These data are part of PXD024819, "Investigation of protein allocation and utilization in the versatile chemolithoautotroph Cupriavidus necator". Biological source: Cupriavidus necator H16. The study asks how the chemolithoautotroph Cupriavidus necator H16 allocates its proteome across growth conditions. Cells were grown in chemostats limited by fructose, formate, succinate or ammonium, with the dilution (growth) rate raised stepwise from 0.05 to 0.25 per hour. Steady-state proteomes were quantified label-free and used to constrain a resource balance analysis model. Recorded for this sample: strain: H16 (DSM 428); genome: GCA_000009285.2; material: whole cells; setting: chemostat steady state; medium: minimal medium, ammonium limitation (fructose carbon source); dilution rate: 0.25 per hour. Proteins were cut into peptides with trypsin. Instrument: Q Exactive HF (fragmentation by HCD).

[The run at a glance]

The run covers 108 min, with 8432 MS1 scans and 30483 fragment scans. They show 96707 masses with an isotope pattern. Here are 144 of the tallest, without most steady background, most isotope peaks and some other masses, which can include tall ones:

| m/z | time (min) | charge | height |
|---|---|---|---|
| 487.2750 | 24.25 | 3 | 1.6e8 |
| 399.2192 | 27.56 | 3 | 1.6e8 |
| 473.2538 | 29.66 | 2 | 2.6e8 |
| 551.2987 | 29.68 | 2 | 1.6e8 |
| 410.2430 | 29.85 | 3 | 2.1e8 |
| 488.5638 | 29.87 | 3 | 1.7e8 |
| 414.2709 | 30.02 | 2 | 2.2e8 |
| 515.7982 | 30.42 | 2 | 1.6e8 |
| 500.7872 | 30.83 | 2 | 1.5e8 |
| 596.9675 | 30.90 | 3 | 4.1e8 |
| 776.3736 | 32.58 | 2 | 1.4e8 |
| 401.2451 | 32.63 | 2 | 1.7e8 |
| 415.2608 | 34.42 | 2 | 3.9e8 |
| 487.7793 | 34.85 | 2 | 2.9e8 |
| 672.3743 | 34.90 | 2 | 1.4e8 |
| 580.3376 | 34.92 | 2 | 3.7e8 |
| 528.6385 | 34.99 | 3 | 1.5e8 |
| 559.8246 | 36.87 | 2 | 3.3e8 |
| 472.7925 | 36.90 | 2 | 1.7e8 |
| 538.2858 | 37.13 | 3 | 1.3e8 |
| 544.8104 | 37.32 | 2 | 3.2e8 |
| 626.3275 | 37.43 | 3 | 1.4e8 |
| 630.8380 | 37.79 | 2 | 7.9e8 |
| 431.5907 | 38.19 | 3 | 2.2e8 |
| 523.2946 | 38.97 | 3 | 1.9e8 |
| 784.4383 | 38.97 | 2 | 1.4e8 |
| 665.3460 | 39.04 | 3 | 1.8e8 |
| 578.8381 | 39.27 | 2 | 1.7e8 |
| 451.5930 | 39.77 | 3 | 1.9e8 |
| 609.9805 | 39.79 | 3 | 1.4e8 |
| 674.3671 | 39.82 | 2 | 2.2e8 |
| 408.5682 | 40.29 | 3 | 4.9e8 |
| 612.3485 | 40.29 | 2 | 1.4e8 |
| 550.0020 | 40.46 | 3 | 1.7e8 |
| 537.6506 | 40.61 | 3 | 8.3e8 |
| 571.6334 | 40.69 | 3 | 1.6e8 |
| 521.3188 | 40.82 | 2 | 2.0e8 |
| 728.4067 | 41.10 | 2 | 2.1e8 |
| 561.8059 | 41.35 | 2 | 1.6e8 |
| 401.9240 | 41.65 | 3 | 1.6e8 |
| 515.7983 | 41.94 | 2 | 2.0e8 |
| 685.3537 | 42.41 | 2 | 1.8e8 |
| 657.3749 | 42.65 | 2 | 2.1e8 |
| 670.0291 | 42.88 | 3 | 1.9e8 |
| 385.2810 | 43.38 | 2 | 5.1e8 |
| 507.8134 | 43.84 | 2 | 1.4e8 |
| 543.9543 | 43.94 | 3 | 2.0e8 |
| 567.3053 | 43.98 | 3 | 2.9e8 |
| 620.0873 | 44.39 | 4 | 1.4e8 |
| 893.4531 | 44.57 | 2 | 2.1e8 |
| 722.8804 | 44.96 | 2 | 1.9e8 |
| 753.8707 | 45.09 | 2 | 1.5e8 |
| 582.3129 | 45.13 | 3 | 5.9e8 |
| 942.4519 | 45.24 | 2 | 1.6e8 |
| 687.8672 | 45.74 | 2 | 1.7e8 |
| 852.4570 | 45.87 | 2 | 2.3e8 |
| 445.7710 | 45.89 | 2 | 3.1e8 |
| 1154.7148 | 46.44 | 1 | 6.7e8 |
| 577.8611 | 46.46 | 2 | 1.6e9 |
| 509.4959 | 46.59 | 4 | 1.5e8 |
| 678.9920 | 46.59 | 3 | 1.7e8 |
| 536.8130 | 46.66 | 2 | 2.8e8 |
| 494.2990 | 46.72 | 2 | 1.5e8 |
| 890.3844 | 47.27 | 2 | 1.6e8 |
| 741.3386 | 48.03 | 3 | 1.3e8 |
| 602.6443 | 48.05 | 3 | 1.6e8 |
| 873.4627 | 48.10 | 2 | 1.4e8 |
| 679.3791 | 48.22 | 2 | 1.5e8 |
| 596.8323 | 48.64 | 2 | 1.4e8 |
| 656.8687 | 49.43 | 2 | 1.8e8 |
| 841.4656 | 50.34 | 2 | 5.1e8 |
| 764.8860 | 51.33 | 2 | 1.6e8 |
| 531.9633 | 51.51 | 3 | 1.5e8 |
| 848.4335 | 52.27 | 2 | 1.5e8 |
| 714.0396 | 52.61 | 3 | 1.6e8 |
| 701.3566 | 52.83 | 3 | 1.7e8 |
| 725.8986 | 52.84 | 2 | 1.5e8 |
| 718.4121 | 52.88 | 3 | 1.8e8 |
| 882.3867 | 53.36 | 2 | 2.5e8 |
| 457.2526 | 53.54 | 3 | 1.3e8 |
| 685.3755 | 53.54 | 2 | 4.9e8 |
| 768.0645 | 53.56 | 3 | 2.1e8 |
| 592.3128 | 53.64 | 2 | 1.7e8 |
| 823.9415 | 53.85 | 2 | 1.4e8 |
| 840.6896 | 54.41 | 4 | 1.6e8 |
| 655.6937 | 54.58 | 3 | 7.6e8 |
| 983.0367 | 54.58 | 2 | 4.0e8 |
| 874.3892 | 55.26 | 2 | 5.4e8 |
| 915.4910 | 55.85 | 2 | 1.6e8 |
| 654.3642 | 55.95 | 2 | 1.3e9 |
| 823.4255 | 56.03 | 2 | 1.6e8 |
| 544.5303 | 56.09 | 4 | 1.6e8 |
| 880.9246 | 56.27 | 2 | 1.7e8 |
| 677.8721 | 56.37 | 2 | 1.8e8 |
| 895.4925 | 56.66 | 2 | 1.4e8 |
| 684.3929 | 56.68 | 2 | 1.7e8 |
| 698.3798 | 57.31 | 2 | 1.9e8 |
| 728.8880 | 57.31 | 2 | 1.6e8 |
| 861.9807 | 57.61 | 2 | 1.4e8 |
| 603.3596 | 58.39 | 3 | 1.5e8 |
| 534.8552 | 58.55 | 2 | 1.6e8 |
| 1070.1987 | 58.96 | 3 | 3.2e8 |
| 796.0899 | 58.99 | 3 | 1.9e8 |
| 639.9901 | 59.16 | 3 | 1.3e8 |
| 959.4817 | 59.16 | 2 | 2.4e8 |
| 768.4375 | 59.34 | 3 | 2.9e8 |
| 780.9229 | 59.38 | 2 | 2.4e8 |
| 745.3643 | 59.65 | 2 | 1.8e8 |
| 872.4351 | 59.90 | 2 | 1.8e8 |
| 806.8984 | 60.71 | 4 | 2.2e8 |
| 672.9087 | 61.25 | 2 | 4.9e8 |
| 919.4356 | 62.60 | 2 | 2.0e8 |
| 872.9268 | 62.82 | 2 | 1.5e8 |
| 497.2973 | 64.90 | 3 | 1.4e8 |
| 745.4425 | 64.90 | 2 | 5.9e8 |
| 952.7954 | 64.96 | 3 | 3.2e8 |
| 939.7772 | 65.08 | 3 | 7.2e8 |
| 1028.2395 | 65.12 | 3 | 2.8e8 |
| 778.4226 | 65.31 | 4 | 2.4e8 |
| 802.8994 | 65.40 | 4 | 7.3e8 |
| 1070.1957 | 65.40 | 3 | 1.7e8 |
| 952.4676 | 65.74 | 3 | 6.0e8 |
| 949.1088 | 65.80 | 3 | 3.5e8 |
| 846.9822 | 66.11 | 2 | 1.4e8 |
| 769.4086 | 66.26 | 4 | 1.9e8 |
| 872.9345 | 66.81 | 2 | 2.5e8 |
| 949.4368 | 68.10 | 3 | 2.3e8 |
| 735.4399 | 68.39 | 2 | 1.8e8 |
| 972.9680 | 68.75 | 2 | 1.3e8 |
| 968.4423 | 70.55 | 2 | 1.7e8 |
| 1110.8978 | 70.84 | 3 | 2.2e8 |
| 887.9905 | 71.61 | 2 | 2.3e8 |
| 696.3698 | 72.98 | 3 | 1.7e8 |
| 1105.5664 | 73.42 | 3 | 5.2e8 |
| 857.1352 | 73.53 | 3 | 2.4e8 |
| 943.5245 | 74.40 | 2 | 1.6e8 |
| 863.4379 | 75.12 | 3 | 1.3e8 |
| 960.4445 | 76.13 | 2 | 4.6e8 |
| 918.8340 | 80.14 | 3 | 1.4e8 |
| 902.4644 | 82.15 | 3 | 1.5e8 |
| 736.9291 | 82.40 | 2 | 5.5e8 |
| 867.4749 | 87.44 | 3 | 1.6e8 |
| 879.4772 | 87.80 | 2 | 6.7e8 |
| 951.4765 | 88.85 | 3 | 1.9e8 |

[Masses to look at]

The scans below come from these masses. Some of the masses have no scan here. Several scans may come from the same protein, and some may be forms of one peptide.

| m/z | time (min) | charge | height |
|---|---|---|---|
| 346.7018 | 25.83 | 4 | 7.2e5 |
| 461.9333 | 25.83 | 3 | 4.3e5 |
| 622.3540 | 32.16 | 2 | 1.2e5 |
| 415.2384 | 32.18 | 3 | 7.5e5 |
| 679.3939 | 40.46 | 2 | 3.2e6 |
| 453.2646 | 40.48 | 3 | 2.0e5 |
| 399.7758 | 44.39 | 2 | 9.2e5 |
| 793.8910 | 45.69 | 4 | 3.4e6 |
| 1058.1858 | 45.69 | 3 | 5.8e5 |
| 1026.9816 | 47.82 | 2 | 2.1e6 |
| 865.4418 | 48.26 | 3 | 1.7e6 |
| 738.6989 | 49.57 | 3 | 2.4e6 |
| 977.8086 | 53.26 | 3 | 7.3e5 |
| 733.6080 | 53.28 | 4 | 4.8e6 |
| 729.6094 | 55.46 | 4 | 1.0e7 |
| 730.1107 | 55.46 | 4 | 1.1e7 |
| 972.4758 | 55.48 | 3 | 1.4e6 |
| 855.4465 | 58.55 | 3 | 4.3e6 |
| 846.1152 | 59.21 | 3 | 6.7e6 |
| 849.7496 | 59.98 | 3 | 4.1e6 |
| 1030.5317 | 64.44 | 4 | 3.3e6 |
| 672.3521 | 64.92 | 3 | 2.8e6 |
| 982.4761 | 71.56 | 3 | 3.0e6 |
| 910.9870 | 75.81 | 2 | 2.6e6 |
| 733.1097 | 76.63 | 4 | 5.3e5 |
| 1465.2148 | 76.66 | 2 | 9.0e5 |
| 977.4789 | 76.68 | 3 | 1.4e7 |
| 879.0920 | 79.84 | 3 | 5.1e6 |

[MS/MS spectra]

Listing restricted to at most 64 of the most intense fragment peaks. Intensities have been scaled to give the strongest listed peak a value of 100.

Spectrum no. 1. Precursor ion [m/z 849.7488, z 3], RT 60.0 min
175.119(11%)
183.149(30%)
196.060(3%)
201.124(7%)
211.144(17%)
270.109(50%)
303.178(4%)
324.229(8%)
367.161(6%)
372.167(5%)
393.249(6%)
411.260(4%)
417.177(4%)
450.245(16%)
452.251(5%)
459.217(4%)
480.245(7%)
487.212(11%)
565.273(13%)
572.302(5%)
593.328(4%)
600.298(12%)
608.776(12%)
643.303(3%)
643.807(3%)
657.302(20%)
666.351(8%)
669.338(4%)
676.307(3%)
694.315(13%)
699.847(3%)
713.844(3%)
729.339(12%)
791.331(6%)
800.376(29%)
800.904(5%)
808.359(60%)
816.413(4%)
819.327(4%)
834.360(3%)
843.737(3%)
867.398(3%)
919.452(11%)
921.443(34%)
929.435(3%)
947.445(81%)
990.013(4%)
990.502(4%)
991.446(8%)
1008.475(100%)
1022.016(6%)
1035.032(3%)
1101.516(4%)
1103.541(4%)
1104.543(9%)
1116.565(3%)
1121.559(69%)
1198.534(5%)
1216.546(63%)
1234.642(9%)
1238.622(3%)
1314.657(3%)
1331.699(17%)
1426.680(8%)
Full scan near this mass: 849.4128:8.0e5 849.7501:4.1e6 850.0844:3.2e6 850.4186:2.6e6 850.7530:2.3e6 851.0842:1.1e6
Fragment assignments: 175.12 (y1), 303.18 (y2), 450.25 (y3), 565.27 (y4), 694.32 (y5), 808.36 (y6), 921.44 (y7), 1008.48 (y8), 1121.56 (y9), 1234.64 (y10), 1331.70 (y11), 666.35 (y11^2), 800.90 (y14^2), 487.21 (b4), 600.30 (b5), 729.34 (b6), 800.38 (b7), 947.45 (b8), 1101.52 (b10), 1216.55 (b11), 608.78 (b11^2), 657.30 (b12^2), 1426.68 (b13), 713.84 (b13^2), 676.31 (y5-H2O), 791.33 (y6-NH3), 991.45 (y8-NH3), 1103.54 (y9-H2O), 1104.54 (y9-NH3), 1314.66 (y11-NH3), 1022.02 (y18-H2O^2), 929.44 (b8-H2O), 1198.53 (b11-H2O), 459.22 (a4), 572.30 (a5), 919.45 (a8), 183.15 (int. PI-CO), 201.12 (int. LS), 211.14 (int. PI), 270.11 (int. PGD), 324.23 (int. PIL), 367.16 (int. PGDP), 411.26 (int. PILS), 417.18 (int. FPGD), 480.25 (int. PGDPI), 593.33 (int. PGDPIL)
Candidate peptides:
- MFAHIEAFPGDPILSLNEDFQR, probability 0.99
Protein: Aspartate/tyrosine/aromatic aminotransferase (tyrB2, Q0K2A2)

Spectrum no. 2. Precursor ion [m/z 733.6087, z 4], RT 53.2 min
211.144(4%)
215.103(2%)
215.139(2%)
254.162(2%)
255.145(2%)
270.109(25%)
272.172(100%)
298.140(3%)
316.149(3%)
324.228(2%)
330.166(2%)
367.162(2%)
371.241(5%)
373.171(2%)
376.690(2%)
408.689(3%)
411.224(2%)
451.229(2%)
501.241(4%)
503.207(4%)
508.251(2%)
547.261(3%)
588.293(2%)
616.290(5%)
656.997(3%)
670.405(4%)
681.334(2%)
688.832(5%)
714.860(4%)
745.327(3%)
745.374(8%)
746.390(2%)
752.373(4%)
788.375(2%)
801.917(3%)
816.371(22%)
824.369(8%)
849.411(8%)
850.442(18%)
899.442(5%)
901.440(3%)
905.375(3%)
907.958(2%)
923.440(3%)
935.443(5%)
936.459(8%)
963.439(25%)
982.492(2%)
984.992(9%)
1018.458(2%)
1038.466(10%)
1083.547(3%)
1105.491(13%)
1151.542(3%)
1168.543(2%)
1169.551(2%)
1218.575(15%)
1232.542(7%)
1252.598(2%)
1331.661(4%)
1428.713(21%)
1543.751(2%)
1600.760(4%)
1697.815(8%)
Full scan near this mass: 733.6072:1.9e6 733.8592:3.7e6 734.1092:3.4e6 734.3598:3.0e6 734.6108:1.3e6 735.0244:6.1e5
Fragment assignments: 272.17 (y2), 688.83 (y11^2), 745.37 (y12^2), 801.92 (y13^2), 850.44 (y14^2), 907.96 (y15^2), 936.46 (y16^2), 984.99 (y17^2), 657.00 (y17^3), 503.21 (b4), 616.29 (b5), 745.33 (b6), 373.17 (b6^2), 816.37 (b7), 408.69 (b7^2), 963.44 (b8), 1232.54 (b11), 254.16 (y2-H2O), 255.15 (y2-NH3), 899.44 (y15-NH3^2), 681.33 (b6-CH4SO), 752.37 (b7-CH4SO), 1168.54 (b11-CH4SO), 588.29 (a5), 788.38 (a7), 935.44 (a8), 211.14 (int. PI), 270.11 (int. PGD), 324.23 (int. PIL), 367.16 (int. PGDP), 451.23 (int. AHIE), 547.26 (int. DFQR), 1169.55 (b11-CH4SO+i)
Candidate peptides:
- M(+15.99)FAHIEAFPGDPILSLNEDFQRDPR, probability 0.99
Protein: Aspartate/tyrosine/aromatic aminotransferase (tyrB2, Q0K2A2)

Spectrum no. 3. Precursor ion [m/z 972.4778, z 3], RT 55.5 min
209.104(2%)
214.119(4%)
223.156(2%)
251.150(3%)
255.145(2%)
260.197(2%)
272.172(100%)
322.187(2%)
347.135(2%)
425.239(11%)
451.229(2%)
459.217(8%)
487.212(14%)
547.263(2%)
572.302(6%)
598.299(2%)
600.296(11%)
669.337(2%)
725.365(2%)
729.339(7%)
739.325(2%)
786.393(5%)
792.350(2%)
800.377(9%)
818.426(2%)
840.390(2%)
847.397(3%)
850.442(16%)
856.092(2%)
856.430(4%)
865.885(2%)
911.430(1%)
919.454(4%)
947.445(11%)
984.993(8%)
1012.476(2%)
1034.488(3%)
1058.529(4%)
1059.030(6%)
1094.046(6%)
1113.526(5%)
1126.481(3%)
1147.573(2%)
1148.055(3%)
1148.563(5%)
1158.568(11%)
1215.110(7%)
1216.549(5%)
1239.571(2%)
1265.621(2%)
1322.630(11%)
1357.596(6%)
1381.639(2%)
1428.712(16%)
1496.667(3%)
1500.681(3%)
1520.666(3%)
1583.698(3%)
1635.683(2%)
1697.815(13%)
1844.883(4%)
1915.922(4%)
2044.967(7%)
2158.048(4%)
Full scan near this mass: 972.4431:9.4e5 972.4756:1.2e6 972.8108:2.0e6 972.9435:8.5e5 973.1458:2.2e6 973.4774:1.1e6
Relative to scan 2, the neutral mass is about 15.99 Da lighter. Recurring here: that scan's y2, y14^2 and y17^2. Moved by the same mass: scan 2's b4 to 487.21, b5 to 600.30, b6 to 729.34, b7 to 800.38, b8 to 947.45.
Fragment assignments: 272.17 (y2), 818.43 (y6), 850.44 (y14^2), 984.99 (y17^2), 1058.53 (y18^2), 1094.05 (y19^2), 1158.57 (y20^2), 1215.11 (y21^2), 856.09 (y22^3), 487.21 (b4), 600.30 (b5), 729.34 (b6), 800.38 (b7), 947.45 (b8), 1216.55 (b11), 1322.63 (b23^2), 255.15 (y2-NH3), 459.22 (a4), 572.30 (a5), 919.45 (a8), 209.10 (int. AH), 223.16 (int. HI-CO), 251.15 (int. HI), 322.19 (int. AHI), 451.23 (int. AHIE), 547.26 (int. DFQR), 856.43 (y22^3+i), 1059.03 (y18^2+i)
Candidate peptides:
- MFAHIEAFPGDPILSLNEDFQRDPR, probability 0.90
Protein: Aspartate/tyrosine/aromatic aminotransferase (tyrB2, Q0K2A2)

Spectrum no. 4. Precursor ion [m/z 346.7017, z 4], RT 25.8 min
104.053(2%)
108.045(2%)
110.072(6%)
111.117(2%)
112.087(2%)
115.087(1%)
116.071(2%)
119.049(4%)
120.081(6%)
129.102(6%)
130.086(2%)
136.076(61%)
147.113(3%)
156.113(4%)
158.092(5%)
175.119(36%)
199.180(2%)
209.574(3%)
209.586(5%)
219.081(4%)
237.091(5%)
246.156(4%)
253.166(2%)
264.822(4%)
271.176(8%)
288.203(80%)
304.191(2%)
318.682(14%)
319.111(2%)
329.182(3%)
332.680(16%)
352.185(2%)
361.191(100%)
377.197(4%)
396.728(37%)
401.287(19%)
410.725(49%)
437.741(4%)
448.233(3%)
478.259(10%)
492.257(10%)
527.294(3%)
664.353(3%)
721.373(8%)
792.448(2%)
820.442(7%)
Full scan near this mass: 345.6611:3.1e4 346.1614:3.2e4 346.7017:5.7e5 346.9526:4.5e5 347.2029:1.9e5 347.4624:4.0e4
Fragment assignments: 175.12 (y1), 288.20 (y2), 401.29 (y3), 527.29 (b4), 664.35 (b5), 332.68 (b5^2), 721.37 (b6), 361.19 (b6^2), 820.44 (b7), 410.73 (b7^2), 492.26 (b8^2), 158.09 (y1-NH3), 271.18 (y2-NH3), 253.17 (b2-NH3), 352.19 (b6-H2O^2), 792.45 (a7), 110.07 (immonium H), 112.09 (immonium R-NH3), 136.08 (immonium Y)
Candidate peptides:
- LREQHGVYLLR, probability 0.99
Protein: Aspartate/tyrosine/aromatic aminotransferase (tyrB2, Q0K2A2)

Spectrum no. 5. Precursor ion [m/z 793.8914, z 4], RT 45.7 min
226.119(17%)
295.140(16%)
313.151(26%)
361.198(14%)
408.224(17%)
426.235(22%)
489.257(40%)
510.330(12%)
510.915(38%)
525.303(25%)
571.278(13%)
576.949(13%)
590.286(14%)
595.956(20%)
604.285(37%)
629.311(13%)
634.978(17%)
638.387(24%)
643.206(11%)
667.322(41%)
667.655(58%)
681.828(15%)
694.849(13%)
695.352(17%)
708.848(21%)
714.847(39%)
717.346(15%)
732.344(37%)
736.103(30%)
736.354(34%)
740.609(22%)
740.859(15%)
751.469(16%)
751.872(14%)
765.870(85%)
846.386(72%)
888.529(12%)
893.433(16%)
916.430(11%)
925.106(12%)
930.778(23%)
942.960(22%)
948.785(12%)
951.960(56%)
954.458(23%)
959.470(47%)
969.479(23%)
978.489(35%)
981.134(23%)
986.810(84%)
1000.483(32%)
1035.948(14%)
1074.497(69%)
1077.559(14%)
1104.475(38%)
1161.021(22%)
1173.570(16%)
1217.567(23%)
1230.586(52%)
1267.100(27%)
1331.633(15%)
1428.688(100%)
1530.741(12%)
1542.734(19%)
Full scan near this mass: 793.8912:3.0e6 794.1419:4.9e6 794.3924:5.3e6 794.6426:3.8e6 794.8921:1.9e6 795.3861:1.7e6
Fragment assignments: 361.20 (y2), 489.26 (y3), 604.29 (y4), 732.34 (y5), 846.39 (y6), 959.47 (y7), 1074.50 (y8), 1173.57 (y9), 1230.59 (y10), 1331.63 (y11), 1428.69 (y12), 714.85 (y12^2), 1542.73 (y13), 1035.95 (y17^2), 1104.48 (y18^2), 1161.02 (y19^2), 1217.57 (y20^2), 1267.10 (y21^2), 930.78 (y24^3), 954.46 (y25^3), 986.81 (y26^3), 226.12 (int. PAG), 295.14 (int. NPT-H2O), 313.15 (int. NPT), 426.24 (int. PAGSI), 525.30 (int. PAGSIV)
Candidate peptides:
- TIPAGSIVLLHAC(+57.02)C(+57.02)HNPTGVDLNQDQWR, probability 0.99
Protein: Aspartate/tyrosine/aromatic aminotransferase (tyrB2, Q0K2A2)

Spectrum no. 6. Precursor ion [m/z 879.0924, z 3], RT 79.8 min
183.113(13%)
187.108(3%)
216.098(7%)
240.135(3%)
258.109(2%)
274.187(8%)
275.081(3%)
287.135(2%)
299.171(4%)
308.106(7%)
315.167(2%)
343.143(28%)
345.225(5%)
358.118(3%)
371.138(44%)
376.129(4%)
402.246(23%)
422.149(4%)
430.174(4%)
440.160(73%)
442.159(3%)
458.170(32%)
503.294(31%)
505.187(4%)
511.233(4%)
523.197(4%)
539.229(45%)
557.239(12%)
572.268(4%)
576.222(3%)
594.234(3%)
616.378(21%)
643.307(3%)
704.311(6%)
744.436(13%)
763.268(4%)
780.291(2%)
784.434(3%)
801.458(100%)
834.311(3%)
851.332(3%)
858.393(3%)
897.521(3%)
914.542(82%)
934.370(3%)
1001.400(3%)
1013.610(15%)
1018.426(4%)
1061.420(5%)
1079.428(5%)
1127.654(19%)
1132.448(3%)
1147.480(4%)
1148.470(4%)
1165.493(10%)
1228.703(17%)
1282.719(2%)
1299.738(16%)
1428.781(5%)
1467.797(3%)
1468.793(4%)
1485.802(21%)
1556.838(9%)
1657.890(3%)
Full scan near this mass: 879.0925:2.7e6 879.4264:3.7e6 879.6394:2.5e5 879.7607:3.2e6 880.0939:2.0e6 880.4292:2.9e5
Fragment assignments: 274.19 (y2), 345.23 (y3), 402.25 (y4), 503.29 (y5), 616.38 (y6), 744.44 (y7), 801.46 (y8), 914.54 (y9), 1013.61 (y10), 1127.65 (y11), 1228.70 (y12), 1299.74 (y13), 1428.78 (y14), 1485.80 (y15), 1556.84 (y16), 1657.89 (y17), 371.14 (b4), 458.17 (b5), 557.24 (b6), 704.31 (b7), 1079.43 (b10), 784.43 (y8-NH3), 897.52 (y9-NH3), 1282.72 (y13-NH3), 1467.80 (y15-H2O), 440.16 (b5-H2O), 539.23 (b6-H2O), 1061.42 (b10-H2O), 1132.45 (b11-H2O), 343.14 (a4), 430.17 (a5), 187.11 (int. SV), 216.10 (int. NT), 258.11 (int. AGE), 275.08 (int. C(+57.02)N), 287.14 (int. NTA), 299.17 (int. LGQ), 308.11 (int. FC(+57.02)), 315.17 (int. TNV), 358.12 (int. C(+57.02)NT-H2O), 376.13 (int. C(+57.02)NT), 422.15 (int. FC(+57.02)N), 523.20 (int. FC(+57.02)NT), 1468.79 (y15-H2O+i)
Candidate peptides:
- C(+39.99)GGLSVFC(+57.02)NTAGEATNVLGQLTGAVR, probability 0.70
Protein: Aspartate/tyrosine/aromatic aminotransferase (tyrB2, Q0K2A2), if the peptide is right

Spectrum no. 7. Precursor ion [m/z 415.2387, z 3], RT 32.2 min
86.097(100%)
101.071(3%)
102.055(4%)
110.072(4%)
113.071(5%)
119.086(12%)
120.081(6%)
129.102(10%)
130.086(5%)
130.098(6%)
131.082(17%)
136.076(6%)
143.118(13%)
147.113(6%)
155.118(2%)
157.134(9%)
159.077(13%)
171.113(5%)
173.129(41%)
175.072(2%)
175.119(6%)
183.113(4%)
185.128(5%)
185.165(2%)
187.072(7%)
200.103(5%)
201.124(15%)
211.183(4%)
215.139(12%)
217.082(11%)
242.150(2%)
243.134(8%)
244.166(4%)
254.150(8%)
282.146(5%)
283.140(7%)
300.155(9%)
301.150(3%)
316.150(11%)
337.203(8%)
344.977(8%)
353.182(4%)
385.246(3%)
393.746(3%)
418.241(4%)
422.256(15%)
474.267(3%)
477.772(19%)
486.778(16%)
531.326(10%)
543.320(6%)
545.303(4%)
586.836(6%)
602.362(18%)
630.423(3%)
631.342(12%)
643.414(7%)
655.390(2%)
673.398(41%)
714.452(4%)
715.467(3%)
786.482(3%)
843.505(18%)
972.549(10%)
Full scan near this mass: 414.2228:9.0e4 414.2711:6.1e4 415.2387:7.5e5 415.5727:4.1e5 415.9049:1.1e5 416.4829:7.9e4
Fragment assignments: 147.11 (y1), 418.24 (y3), 531.33 (y4), 602.36 (y5), 673.40 (y6), 337.20 (y6^2), 786.48 (y7), 393.75 (y7^2), 843.51 (y8), 422.26 (y8^2), 972.55 (y9), 486.78 (y9^2), 543.32 (y10^2), 586.84 (y11^2), 159.08 (b2), 129.10 (y1-H2O), 130.09 (y1-NH3), 655.39 (y6-H2O), 477.77 (y9-H2O^2), 254.15 (b3-H2O), 131.08 (a2), 244.17 (a3), 143.12 (int. GI-CO), 157.13 (int. IA-CO), 171.11 (int. GI), 173.13 (int. SI-CO), 183.11 (int. SI-H2O), 185.13 (int. IA), 187.07 (int. EG), 201.12 (int. SI), 215.14 (int. IE-CO), 242.15 (int. GIA), 243.13 (int. IE), 282.15 (int. IEG-H2O), 300.16 (int. IEG), 86.10 (immonium L/I), 102.06 (immonium E)
Candidate peptides:
- ASIEGIAALRDK, probability 0.99
Protein: HAMP domain-containing protein (H16_B1933, Q0JZV9)

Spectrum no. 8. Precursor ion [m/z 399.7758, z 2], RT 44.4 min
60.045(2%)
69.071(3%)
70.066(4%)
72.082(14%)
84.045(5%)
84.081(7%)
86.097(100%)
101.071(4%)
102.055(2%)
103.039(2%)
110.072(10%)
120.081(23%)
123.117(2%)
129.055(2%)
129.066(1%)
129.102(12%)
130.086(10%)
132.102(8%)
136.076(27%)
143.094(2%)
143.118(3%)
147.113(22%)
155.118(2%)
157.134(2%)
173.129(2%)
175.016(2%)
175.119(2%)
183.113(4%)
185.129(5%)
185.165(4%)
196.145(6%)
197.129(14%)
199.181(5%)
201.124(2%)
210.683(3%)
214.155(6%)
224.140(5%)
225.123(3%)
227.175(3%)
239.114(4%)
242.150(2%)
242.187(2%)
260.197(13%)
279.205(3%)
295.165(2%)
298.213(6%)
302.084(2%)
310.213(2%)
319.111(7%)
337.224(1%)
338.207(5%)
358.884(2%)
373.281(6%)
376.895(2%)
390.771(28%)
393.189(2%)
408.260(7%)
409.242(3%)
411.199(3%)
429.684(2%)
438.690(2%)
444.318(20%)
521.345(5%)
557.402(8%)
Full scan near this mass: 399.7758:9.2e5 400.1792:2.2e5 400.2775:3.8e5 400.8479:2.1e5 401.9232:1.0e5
Fragment assignments: 147.11 (y1), 260.20 (y2), 373.28 (y3), 444.32 (y4), 557.40 (y5), 279.21 (y5^2), 242.15 (b2), 129.10 (y1-H2O), 130.09 (y1-NH3), 242.19 (y2-H2O), 224.14 (b2-H2O), 225.12 (b2-NH3), 337.22 (b3-H2O), 338.21 (b3-NH3), 408.26 (b4-H2O), 409.24 (b4-NH3), 521.35 (b5-H2O), 101.07 (a1), 214.16 (a2), 390.77 (precursor-H2O^2), 157.13 (int. IA-CO), 185.13 (int. IA), 199.18 (int. LI-CO), 227.18 (int. LI), 298.21 (int. LIA), 84.05 (immonium Q-NH3), 84.08 (immonium K-NH3), 86.10 (immonium L/I)
Candidate peptides:
- QLIALLK, probability 0.98
Protein: Aspartate/tyrosine/aromatic aminotransferase (tyrB2, Q0K2A2)

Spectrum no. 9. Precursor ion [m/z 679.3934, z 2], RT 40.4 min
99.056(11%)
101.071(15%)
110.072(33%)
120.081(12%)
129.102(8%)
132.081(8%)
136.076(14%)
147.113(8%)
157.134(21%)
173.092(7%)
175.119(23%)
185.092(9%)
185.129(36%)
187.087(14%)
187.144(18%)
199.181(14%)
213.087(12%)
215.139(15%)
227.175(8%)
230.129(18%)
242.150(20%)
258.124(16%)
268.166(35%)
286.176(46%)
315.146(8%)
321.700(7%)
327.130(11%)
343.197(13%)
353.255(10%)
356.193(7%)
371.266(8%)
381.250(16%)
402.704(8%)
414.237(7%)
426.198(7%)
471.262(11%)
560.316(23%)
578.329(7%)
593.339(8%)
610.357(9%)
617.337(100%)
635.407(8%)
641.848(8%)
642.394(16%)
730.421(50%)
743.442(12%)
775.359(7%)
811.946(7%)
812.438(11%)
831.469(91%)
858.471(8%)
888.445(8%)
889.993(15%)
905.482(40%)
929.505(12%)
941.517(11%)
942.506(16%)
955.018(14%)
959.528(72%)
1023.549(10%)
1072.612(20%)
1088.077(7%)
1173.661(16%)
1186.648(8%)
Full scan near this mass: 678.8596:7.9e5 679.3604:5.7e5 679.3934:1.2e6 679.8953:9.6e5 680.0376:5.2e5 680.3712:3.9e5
Fragment assignments: 175.12 (y1), 560.32 (y6), 617.34 (y7), 730.42 (y8), 831.47 (y9), 959.53 (y10), 1072.61 (y11), 1173.66 (y12), 185.13 (b2), 286.18 (b3), 941.52 (y10-H2O), 942.51 (y10-NH3), 471.26 (y10-H2O^2), 578.33 (y12-H2O^2), 268.17 (b3-H2O), 381.25 (b4-H2O), 610.36 (b6-H2O), 157.13 (a2), 173.09 (int. AT), 187.14 (int. TL-CO), 215.14 (int. TL), 242.15 (int. LQ), 343.20 (int. TLQ), 414.24 (int. ATLQ), 101.07 (immonium Q)
Candidate peptides:
- IATLQTLGGSGALR, probability 0.99
Protein: Aspartate/tyrosine/aromatic aminotransferase (tyrB2, Q0K2A2)
Likely also present: AWGVVSHLSAVADTPELRK/3 at m/z 679.37, with 147.11 (y1), 258.12 (b2), 315.15 (b3), 642.39 (y5), 743.44 (y6), 858.47 (y7), 929.51 (y8), 1186.65 (y11)

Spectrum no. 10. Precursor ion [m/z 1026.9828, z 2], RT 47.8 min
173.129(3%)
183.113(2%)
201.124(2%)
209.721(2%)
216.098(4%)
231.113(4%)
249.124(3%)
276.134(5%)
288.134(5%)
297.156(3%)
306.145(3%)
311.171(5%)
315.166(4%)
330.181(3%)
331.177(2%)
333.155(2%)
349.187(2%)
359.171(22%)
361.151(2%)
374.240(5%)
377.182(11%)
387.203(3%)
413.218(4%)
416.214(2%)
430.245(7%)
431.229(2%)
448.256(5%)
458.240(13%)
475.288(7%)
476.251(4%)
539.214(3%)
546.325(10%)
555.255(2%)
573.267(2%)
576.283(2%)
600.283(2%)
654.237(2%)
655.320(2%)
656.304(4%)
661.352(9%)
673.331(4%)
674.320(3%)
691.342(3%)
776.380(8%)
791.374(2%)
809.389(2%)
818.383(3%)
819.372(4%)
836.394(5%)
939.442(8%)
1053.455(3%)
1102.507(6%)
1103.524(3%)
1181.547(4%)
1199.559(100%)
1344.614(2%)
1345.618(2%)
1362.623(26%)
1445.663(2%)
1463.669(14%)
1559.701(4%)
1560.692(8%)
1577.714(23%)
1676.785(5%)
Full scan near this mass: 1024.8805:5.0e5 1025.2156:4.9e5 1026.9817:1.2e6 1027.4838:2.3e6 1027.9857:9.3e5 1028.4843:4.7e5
Fragment assignments: 374.24 (y4), 475.29 (y5), 546.33 (y6), 661.35 (y7), 776.38 (y8), 939.44 (y9), 1102.51 (y10), 1199.56 (y11), 600.28 (y11^2), 1362.62 (y12), 1463.67 (y13), 1577.71 (y14), 1676.79 (y15), 276.13 (b3), 377.18 (b4), 476.25 (b5), 691.34 (b7), 1181.55 (y11-H2O), 1344.61 (y12-H2O), 1445.66 (y13-H2O), 1559.70 (y14-H2O), 359.17 (b4-H2O), 458.24 (b5-H2O), 573.27 (b6-NH3), 673.33 (b7-H2O), 674.32 (b7-NH3), 836.39 (b8-H2O), 349.19 (a4), 448.26 (a5), 173.13 (int. TV-CO), 183.11 (int. TV-H2O), 201.12 (int. TV), 216.10 (int. NT), 231.11 (int. FT-H2O), 249.12 (int. FT), 288.13 (int. GFT-H2O), 297.16 (int. TVN-H2O), 306.15 (int. GFT), 315.17 (int. TVN), 416.21 (int. TVNT), 539.21 (int. PYYD), 654.24 (int. PYYDD), 1345.62 (y12-H2O+i)
Candidate peptides:
- AGFTVNTYPYYDDATGGLK, probability 0.99
Protein: Aspartate/tyrosine/aromatic aminotransferase (tyrB2, Q0K2A2)

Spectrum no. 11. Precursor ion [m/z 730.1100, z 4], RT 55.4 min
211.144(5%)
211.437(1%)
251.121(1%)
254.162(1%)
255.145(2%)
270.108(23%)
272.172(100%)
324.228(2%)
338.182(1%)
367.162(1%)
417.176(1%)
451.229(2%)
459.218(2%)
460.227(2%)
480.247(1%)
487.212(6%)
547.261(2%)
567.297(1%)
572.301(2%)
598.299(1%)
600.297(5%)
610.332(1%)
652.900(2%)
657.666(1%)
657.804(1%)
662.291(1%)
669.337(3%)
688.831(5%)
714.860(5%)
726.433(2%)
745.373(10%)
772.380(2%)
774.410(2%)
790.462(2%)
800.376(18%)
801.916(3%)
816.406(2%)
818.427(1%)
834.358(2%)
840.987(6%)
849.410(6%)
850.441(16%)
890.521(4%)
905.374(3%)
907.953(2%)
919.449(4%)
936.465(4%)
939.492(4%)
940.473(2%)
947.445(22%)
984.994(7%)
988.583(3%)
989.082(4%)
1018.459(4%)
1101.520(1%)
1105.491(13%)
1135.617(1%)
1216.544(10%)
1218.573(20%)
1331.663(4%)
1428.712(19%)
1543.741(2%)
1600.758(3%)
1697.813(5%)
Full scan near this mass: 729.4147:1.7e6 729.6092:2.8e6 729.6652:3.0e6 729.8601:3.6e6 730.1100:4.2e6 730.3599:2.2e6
Fragment assignments: 272.17 (y2), 818.43 (y6), 688.83 (y11^2), 745.37 (y12^2), 801.92 (y13^2), 850.44 (y14^2), 567.30 (y14^3), 907.95 (y15^2), 936.47 (y16^2), 984.99 (y17^2), 487.21 (b4), 600.30 (b5), 800.38 (b7), 947.45 (b8), 1101.52 (b10), 1216.54 (b11), 254.16 (y2-H2O), 255.15 (y2-NH3), 251.12 (a2), 459.22 (a4), 572.30 (a5), 772.38 (a7), 919.45 (a8), 211.14 (int. PI), 270.11 (int. PGD), 324.23 (int. PIL), 367.16 (int. PGDP), 417.18 (int. FPGD), 451.23 (int. AHIE), 480.25 (int. PGDPI), 547.26 (int. DFQR)
Candidate peptides:
- MFAHIEAFPGDPILSLNEDFQRDPR with an M+2 precursor, probability 0.99
Protein: Aspartate/tyrosine/aromatic aminotransferase (tyrB2, Q0K2A2)

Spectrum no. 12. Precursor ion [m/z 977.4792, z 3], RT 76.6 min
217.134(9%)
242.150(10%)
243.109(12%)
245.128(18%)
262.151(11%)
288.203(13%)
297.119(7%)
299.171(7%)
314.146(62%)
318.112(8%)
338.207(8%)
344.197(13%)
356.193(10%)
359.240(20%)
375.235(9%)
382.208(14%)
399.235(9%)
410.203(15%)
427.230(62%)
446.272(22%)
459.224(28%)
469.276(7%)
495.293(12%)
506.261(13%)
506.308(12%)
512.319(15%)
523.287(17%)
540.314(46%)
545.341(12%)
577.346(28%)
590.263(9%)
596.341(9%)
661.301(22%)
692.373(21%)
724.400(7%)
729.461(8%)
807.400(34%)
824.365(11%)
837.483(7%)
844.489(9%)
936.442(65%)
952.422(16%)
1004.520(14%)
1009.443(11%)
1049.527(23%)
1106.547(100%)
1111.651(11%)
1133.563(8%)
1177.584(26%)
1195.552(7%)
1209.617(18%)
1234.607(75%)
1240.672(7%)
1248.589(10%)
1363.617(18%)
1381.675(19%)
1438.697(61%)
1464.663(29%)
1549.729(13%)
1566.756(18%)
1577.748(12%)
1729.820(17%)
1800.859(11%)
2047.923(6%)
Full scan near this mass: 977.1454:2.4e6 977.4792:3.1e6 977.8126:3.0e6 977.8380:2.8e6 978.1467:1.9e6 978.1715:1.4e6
Fragment assignments: 288.20 (y2), 359.24 (y3), 506.31 (y4), 577.35 (y5), 692.37 (y6), 807.40 (y7), 936.44 (y8), 1049.53 (y9), 1106.55 (y10), 1177.58 (y11), 1234.61 (y12), 1381.68 (y13), 1438.70 (y14), 1566.76 (y15), 1729.82 (y16), 1800.86 (y17), 1195.55 (y22^2), 314.15 (b3), 427.23 (b4), 540.31 (b5), 1549.73 (y15-NH3), 297.12 (b3-NH3), 410.20 (b4-NH3), 523.29 (b5-NH3), 399.24 (a4), 512.32 (a5), 217.13 (int. PF-CO), 242.15 (int. QL), 243.11 (int. NQ), 245.13 (int. PF), 299.17 (int. GAGL), 318.11 (int. DMA), 344.20 (int. PFV), 356.19 (int. NQL), 459.22 (int. PFVD), 469.28 (int. NQLL), 590.26 (int. PFVDM), 661.30 (int. PFVDMA)
Candidate peptides:
- ANQLLPFVDMAYQGFGAGLEDDAFAIR with an M+1 precursor, probability 0.99
Protein: Aspartate/tyrosine/aromatic aminotransferase (tyrB2, Q0K2A2)

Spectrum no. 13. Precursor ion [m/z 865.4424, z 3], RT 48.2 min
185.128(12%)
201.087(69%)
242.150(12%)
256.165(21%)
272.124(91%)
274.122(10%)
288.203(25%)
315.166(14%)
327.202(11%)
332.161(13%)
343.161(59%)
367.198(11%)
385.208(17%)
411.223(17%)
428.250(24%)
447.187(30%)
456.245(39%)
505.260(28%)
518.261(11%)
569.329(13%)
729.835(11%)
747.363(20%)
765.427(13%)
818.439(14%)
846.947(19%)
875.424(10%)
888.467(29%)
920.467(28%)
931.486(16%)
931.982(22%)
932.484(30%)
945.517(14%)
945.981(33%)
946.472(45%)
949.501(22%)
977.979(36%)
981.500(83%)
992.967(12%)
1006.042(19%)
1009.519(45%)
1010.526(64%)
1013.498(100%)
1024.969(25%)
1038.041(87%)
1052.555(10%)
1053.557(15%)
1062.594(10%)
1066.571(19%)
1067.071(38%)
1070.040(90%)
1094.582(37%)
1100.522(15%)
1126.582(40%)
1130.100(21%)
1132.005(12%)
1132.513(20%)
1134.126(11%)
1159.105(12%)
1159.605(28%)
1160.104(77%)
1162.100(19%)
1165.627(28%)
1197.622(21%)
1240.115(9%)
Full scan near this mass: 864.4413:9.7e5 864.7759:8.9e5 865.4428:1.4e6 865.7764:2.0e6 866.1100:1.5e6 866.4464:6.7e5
Fragment assignments: 765.43 (y7), 1009.52 (y9), 505.26 (y9^2), 818.44 (y14^2), 846.95 (y15^2), 920.47 (y16^2), 977.98 (y17^2), 1013.50 (y18^2), 1070.04 (y19^2), 1126.58 (y20^2), 1162.10 (y21^2), 1197.62 (y22^2), 201.09 (b2), 272.12 (b3), 343.16 (b4), 456.25 (b5), 569.33 (b6), 945.52 (y9-CH4SO), 888.47 (y16-CH4SO^2), 945.98 (y17-CH4SO^2), 981.50 (y18-CH4SO^2), 1038.04 (y19-CH4SO^2), 1094.58 (y20-CH4SO^2), 1130.10 (y21-CH4SO^2), 1165.63 (y22-CH4SO^2), 315.17 (a4), 428.25 (a5), 256.17 (int. AAL), 385.21 (int. EAAL), 447.19 (int. LADM(+15.99))
Candidate peptides:
- AEAALLADM(+15.99)GPRPYLPM(+15.99)SGLVAYR, probability 0.90
Protein: Aspartate/tyrosine/aromatic aminotransferase (tyrB2, Q0K2A2)

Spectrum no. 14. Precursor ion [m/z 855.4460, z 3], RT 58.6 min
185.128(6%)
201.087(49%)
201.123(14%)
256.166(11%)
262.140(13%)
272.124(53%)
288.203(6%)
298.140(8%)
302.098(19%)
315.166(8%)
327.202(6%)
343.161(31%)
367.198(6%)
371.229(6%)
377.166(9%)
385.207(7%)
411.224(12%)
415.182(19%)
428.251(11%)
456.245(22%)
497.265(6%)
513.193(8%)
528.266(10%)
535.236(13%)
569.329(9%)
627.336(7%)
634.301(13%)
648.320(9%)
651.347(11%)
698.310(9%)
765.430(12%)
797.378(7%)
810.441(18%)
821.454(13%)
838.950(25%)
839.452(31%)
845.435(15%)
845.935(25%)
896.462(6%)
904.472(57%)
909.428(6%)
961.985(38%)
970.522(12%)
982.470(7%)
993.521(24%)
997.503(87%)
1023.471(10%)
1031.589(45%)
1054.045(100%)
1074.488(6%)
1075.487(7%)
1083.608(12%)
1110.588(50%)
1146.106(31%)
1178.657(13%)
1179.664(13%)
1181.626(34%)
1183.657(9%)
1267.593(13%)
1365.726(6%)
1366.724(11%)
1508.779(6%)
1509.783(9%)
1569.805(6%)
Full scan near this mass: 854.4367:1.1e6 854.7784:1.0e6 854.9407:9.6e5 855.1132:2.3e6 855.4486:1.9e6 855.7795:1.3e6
Fragment assignments: 765.43 (y7), 896.46 (y8), 993.52 (y9), 497.27 (y9^2), 1366.72 (y12), 810.44 (y14^2), 838.95 (y15^2), 904.47 (y16^2), 961.99 (y17^2), 997.50 (y18^2), 1054.05 (y19^2), 1110.59 (y20^2), 1146.11 (y21^2), 1181.63 (y22^2), 201.09 (b2), 272.12 (b3), 343.16 (b4), 456.25 (b5), 569.33 (b6), 1569.81 (b15), 315.17 (a4), 428.25 (a5), 185.13 (int. AL), 256.17 (int. AAL), 385.21 (int. EAAL), 839.45 (y15^2+i)
Candidate peptides:
- AEAALLADMGPRPYLPMSGLVAYR with an M+2 precursor, probability 0.99
Protein: Aspartate/tyrosine/aromatic aminotransferase (tyrB2, Q0K2A2)

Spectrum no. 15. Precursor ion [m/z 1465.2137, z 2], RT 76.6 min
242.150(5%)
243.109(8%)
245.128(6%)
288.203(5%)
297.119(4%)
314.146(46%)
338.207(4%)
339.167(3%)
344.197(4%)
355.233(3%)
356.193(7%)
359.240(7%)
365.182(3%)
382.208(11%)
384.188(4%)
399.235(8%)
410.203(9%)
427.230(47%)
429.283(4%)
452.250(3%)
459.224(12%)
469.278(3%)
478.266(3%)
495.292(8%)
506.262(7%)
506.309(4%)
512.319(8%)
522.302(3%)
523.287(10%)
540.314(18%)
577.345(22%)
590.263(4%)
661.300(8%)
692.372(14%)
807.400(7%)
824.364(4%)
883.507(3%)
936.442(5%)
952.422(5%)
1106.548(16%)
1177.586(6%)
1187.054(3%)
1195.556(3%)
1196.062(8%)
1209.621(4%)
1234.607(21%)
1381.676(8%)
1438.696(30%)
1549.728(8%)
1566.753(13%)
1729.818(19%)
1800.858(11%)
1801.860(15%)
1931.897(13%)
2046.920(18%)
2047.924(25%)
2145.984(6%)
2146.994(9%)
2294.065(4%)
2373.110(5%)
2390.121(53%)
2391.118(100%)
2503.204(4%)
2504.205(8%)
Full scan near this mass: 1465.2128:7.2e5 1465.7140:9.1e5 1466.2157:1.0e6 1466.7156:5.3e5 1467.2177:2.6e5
Fragment assignments: 288.20 (y2), 359.24 (y3), 506.31 (y4), 577.35 (y5), 692.37 (y6), 807.40 (y7), 936.44 (y8), 1106.55 (y10), 1177.59 (y11), 1234.61 (y12), 1381.68 (y13), 1438.70 (y14), 1566.75 (y15), 1729.82 (y16), 1800.86 (y17), 1931.90 (y18), 2046.92 (y19), 2145.98 (y20), 2390.12 (y22), 1195.56 (y22^2), 2503.20 (y23), 314.15 (b3), 427.23 (b4), 540.31 (b5), 883.51 (b8), 1549.73 (y15-NH3), 1187.05 (y22-NH3^2), 297.12 (b3-NH3), 410.20 (b4-NH3), 522.30 (b5-H2O), 523.29 (b5-NH3), 399.24 (a4), 512.32 (a5), 242.15 (int. QL), 243.11 (int. NQ), 245.13 (int. PF), 344.20 (int. PFV), 355.23 (int. QLL), 356.19 (int. NQL), 459.22 (int. PFVD), 469.28 (int. NQLL), 590.26 (int. PFVDM), 661.30 (int. PFVDMA), 1196.06 (y22^2+i), 1801.86 (y17+i), 2047.92 (y19+i), 2146.99 (y20+i), 2391.12 (y22+i), 2504.21 (y23+i)
Candidate peptides:
- ANQLLPFVDMAYQGFGAGLEDDAFAIR, probability 0.99
Protein: Aspartate/tyrosine/aromatic aminotransferase (tyrB2, Q0K2A2)

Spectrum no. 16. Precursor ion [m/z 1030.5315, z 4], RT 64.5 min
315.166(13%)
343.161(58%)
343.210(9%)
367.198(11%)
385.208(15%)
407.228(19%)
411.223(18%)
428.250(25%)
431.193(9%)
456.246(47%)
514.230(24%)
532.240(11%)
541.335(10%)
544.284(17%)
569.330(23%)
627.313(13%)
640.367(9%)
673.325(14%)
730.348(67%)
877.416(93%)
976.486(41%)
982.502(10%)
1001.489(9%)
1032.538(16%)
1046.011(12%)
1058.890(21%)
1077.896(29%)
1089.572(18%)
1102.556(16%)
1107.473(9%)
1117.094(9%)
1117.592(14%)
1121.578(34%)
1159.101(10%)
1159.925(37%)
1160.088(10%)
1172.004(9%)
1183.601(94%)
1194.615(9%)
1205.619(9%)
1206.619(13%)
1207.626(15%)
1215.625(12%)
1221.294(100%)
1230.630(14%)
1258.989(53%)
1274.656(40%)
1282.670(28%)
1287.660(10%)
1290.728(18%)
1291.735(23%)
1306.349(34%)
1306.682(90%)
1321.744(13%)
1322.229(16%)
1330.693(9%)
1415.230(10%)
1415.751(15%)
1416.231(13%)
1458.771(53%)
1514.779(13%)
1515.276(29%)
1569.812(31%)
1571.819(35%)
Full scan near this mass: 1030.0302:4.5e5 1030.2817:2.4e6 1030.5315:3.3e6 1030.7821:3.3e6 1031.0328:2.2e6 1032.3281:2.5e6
Fragment assignments: 343.21 (y3), 544.28 (y5), 673.33 (y6), 730.35 (y7), 877.42 (y8), 976.49 (y9), 1089.57 (y10), 1458.77 (y14), 982.50 (y18^2), 1117.09 (y21^2), 1274.66 (y24^2), 1058.89 (y29^3), 1077.90 (y30^3), 1121.58 (y31^3), 1159.93 (y32^3), 1183.60 (y33^3), 1221.29 (y34^3), 1282.67 (y36^3), 1306.35 (y37^3), 343.16 (b4), 456.25 (b5), 569.33 (b6), 640.37 (b7), 1569.81 (b15), 1194.62 (b23^2), 1415.23 (b27^2), 1514.78 (b29^2), 315.17 (a4), 428.25 (a5), 541.34 (a6), 385.21 (int. EAAL), 431.19 (int. LADM), 1117.59 (y21^2+i), 1306.68 (y37^3+i), 1515.28 (b29^2+i)
Candidate peptides:
- AEAALLADMGPRPYLPMSGLVAYRN(+0.98)AVQALVFGENSPAR with an M+2 precursor, probability 0.85
Protein: Aspartate/tyrosine/aromatic aminotransferase (tyrB2, Q0K2A2)

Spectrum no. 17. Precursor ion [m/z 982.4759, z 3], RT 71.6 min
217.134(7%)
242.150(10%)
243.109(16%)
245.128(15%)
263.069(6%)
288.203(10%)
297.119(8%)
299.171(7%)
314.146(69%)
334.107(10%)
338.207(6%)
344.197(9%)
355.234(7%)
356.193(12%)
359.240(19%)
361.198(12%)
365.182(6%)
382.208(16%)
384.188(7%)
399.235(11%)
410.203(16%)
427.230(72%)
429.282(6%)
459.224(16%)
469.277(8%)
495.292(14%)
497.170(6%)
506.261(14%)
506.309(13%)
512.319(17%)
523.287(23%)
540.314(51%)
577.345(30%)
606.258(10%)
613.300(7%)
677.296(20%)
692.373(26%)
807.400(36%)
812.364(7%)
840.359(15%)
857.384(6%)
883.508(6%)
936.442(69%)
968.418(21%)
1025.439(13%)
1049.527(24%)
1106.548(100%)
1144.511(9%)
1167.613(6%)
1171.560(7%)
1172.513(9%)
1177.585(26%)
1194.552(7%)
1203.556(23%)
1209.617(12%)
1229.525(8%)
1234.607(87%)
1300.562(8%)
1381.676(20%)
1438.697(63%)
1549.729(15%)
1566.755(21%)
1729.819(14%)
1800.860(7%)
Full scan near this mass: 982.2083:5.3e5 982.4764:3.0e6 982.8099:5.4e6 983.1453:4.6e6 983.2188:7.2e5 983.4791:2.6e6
Against scan 15, this peptide measures about 15.99 Da heavier. Recurring here: that scan's y10, y11, y12, y13, y14, y15, y16 and y17. Shifted by that mass, divided by the ion's charge: that scan's y22^2 to 1203.56.
Fragment assignments: 288.20 (y2), 359.24 (y3), 506.31 (y4), 577.35 (y5), 692.37 (y6), 807.40 (y7), 936.44 (y8), 1049.53 (y9), 1106.55 (y10), 1177.59 (y11), 1234.61 (y12), 1381.68 (y13), 1438.70 (y14), 1566.76 (y15), 1729.82 (y16), 1800.86 (y17), 1203.56 (y22^2), 314.15 (b3), 427.23 (b4), 540.31 (b5), 883.51 (b8), 1549.73 (y15-NH3), 1171.56 (y22-CH4SO^2), 1194.55 (y22-H2O^2), 297.12 (b3-NH3), 410.20 (b4-NH3), 523.29 (b5-NH3), 399.24 (a4), 512.32 (a5), 217.13 (int. PF-CO), 242.15 (int. QL), 243.11 (int. NQ), 245.13 (int. PF), 263.07 (int. DM(+15.99)), 299.17 (int. GAGL), 334.11 (int. DM(+15.99)A), 344.20 (int. PFV), 355.23 (int. QLL), 356.19 (int. NQL), 459.22 (int. PFVD), 469.28 (int. NQLL), 497.17 (int. DM(+15.99)AY), 606.26 (int. PFVDM(+15.99)), 677.30 (int. PFVDM(+15.99)A)
Candidate peptides:
- ANQLLPFVDM(+15.99)AYQGFGAGLEDDAFAIR, probability 0.99
Protein: Aspartate/tyrosine/aromatic aminotransferase (tyrB2, Q0K2A2)

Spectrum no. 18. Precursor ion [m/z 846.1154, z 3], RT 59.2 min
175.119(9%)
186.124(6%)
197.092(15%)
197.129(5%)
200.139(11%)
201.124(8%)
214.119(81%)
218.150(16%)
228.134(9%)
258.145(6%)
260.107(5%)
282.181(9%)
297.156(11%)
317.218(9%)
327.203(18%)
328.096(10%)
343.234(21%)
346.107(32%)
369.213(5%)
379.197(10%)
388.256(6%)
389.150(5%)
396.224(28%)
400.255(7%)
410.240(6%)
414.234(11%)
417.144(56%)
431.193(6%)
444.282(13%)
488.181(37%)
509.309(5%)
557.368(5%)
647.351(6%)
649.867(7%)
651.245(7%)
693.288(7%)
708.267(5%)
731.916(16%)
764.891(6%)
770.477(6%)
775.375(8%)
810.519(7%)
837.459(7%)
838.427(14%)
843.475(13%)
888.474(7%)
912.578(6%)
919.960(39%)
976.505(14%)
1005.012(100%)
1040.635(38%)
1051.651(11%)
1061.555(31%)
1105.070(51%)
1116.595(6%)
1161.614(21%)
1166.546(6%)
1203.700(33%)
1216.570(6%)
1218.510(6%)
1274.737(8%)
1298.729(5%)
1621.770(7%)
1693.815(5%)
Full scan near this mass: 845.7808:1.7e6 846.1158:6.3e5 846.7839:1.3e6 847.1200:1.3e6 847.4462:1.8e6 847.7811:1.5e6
Fragment assignments: 218.15 (y2), 317.22 (y3), 388.26 (y4), 647.35 (y6), 843.48 (y8), 1298.73 (y12), 649.87 (y12^2), 764.89 (y14^2), 838.43 (y15^2), 919.96 (y16^2), 976.51 (y17^2), 1005.01 (y18^2), 1061.56 (y19^2), 1105.07 (y20^2), 1161.61 (y21^2), 214.12 (b2), 327.20 (b3), 414.23 (b4), 200.14 (y2-H2O), 201.12 (y2-NH3), 197.09 (b2-NH3), 396.22 (b4-H2O), 509.31 (b5-H2O), 186.12 (a2), 197.13 (int. PV), 228.13 (int. NL), 258.15 (int. SIG), 260.11 (int. MQ)
Candidate peptides:
- VNLSIGIYFDDEGRLPVMQAVAK with an M+1 precursor, probability 0.99
Protein: Aspartate/tyrosine/aromatic aminotransferase (tyrB2, Q0K2A2)

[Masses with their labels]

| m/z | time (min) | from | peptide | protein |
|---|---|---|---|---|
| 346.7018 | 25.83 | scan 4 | LREQHGVYLLR | tyrB2 |
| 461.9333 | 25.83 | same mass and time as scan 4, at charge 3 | LREQHGVYLLR | tyrB2 |
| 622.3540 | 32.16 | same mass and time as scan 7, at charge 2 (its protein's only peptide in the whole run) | ASIEGIAALRDK | HAMP domain-containing protein (Q0JZV9) (rests on one peptide) |
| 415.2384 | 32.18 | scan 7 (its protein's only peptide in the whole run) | ASIEGIAALRDK | HAMP domain-containing protein (Q0JZV9) (rests on one peptide) |
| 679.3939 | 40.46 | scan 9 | IATLQTLGGSGALR | tyrB2 |
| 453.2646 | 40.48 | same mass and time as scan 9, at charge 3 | IATLQTLGGSGALR | tyrB2 |
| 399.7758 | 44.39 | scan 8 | QLIALLK | tyrB2 |
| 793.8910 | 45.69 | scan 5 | TIPAGSIVLLHAC(+57.02)C(+57.02)HNPTGVDLNQDQWR | tyrB2 |
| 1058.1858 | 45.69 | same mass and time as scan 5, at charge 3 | TIPAGSIVLLHAC(+57.02)C(+57.02)HNPTGVDLNQDQWR | tyrB2 |
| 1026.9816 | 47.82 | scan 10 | AGFTVNTYPYYDDATGGLK | tyrB2 |
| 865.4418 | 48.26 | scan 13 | AEAALLADM(+15.99)GPRPYLPM(+15.99)SGLVAYR | tyrB2 |
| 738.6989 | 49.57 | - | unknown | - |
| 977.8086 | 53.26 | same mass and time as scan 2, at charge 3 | M(+15.99)FAHIEAFPGDPILSLNEDFQRDPR | tyrB2 |
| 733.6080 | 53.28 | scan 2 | M(+15.99)FAHIEAFPGDPILSLNEDFQRDPR | tyrB2 |
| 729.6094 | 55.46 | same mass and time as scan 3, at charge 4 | MFAHIEAFPGDPILSLNEDFQRDPR | tyrB2 |
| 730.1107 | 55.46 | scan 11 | MFAHIEAFPGDPILSLNEDFQRDPR with an M+2 precursor | tyrB2 |
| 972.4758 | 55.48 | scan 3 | MFAHIEAFPGDPILSLNEDFQRDPR | tyrB2 |
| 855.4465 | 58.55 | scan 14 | AEAALLADMGPRPYLPMSGLVAYR with an M+2 precursor | tyrB2 |
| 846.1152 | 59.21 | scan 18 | VNLSIGIYFDDEGRLPVMQAVAK with an M+1 precursor | tyrB2 |
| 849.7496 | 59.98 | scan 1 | MFAHIEAFPGDPILSLNEDFQR | tyrB2 |
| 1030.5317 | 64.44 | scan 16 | AEAALLADMGPRPYLPMSGLVAYRN(+0.98)AVQALVFGENSPAR with an M+2 precursor | tyrB2 |
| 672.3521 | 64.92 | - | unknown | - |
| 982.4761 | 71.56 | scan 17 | ANQLLPFVDM(+15.99)AYQGFGAGLEDDAFAIR | tyrB2 |
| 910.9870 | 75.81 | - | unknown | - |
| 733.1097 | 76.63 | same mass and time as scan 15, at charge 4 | ANQLLPFVDMAYQGFGAGLEDDAFAIR | tyrB2 |
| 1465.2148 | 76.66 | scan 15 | ANQLLPFVDMAYQGFGAGLEDDAFAIR | tyrB2 |
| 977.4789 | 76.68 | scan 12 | ANQLLPFVDMAYQGFGAGLEDDAFAIR with an M+1 precursor | tyrB2 |
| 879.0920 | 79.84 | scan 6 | C(+39.99)GGLSVFC(+57.02)NTAGEATNVLGQLTGAVR (uncertain) | tyrB2, if the peptide is right |

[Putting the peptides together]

- Scans 1, 2, 3, 4, 5, 8, 9, 10, 11, 12, 13, 14, 15, 16, 17 and 18: 11 peptides of Aspartate/tyrosine/aromatic aminotransferase (tyrB2, Q0K2A2). These scans cover residues 1-25, 29-90, 95-108, 140-158, 168-229 and 361-371 of its 398 residues. Scan 6 may belong here too.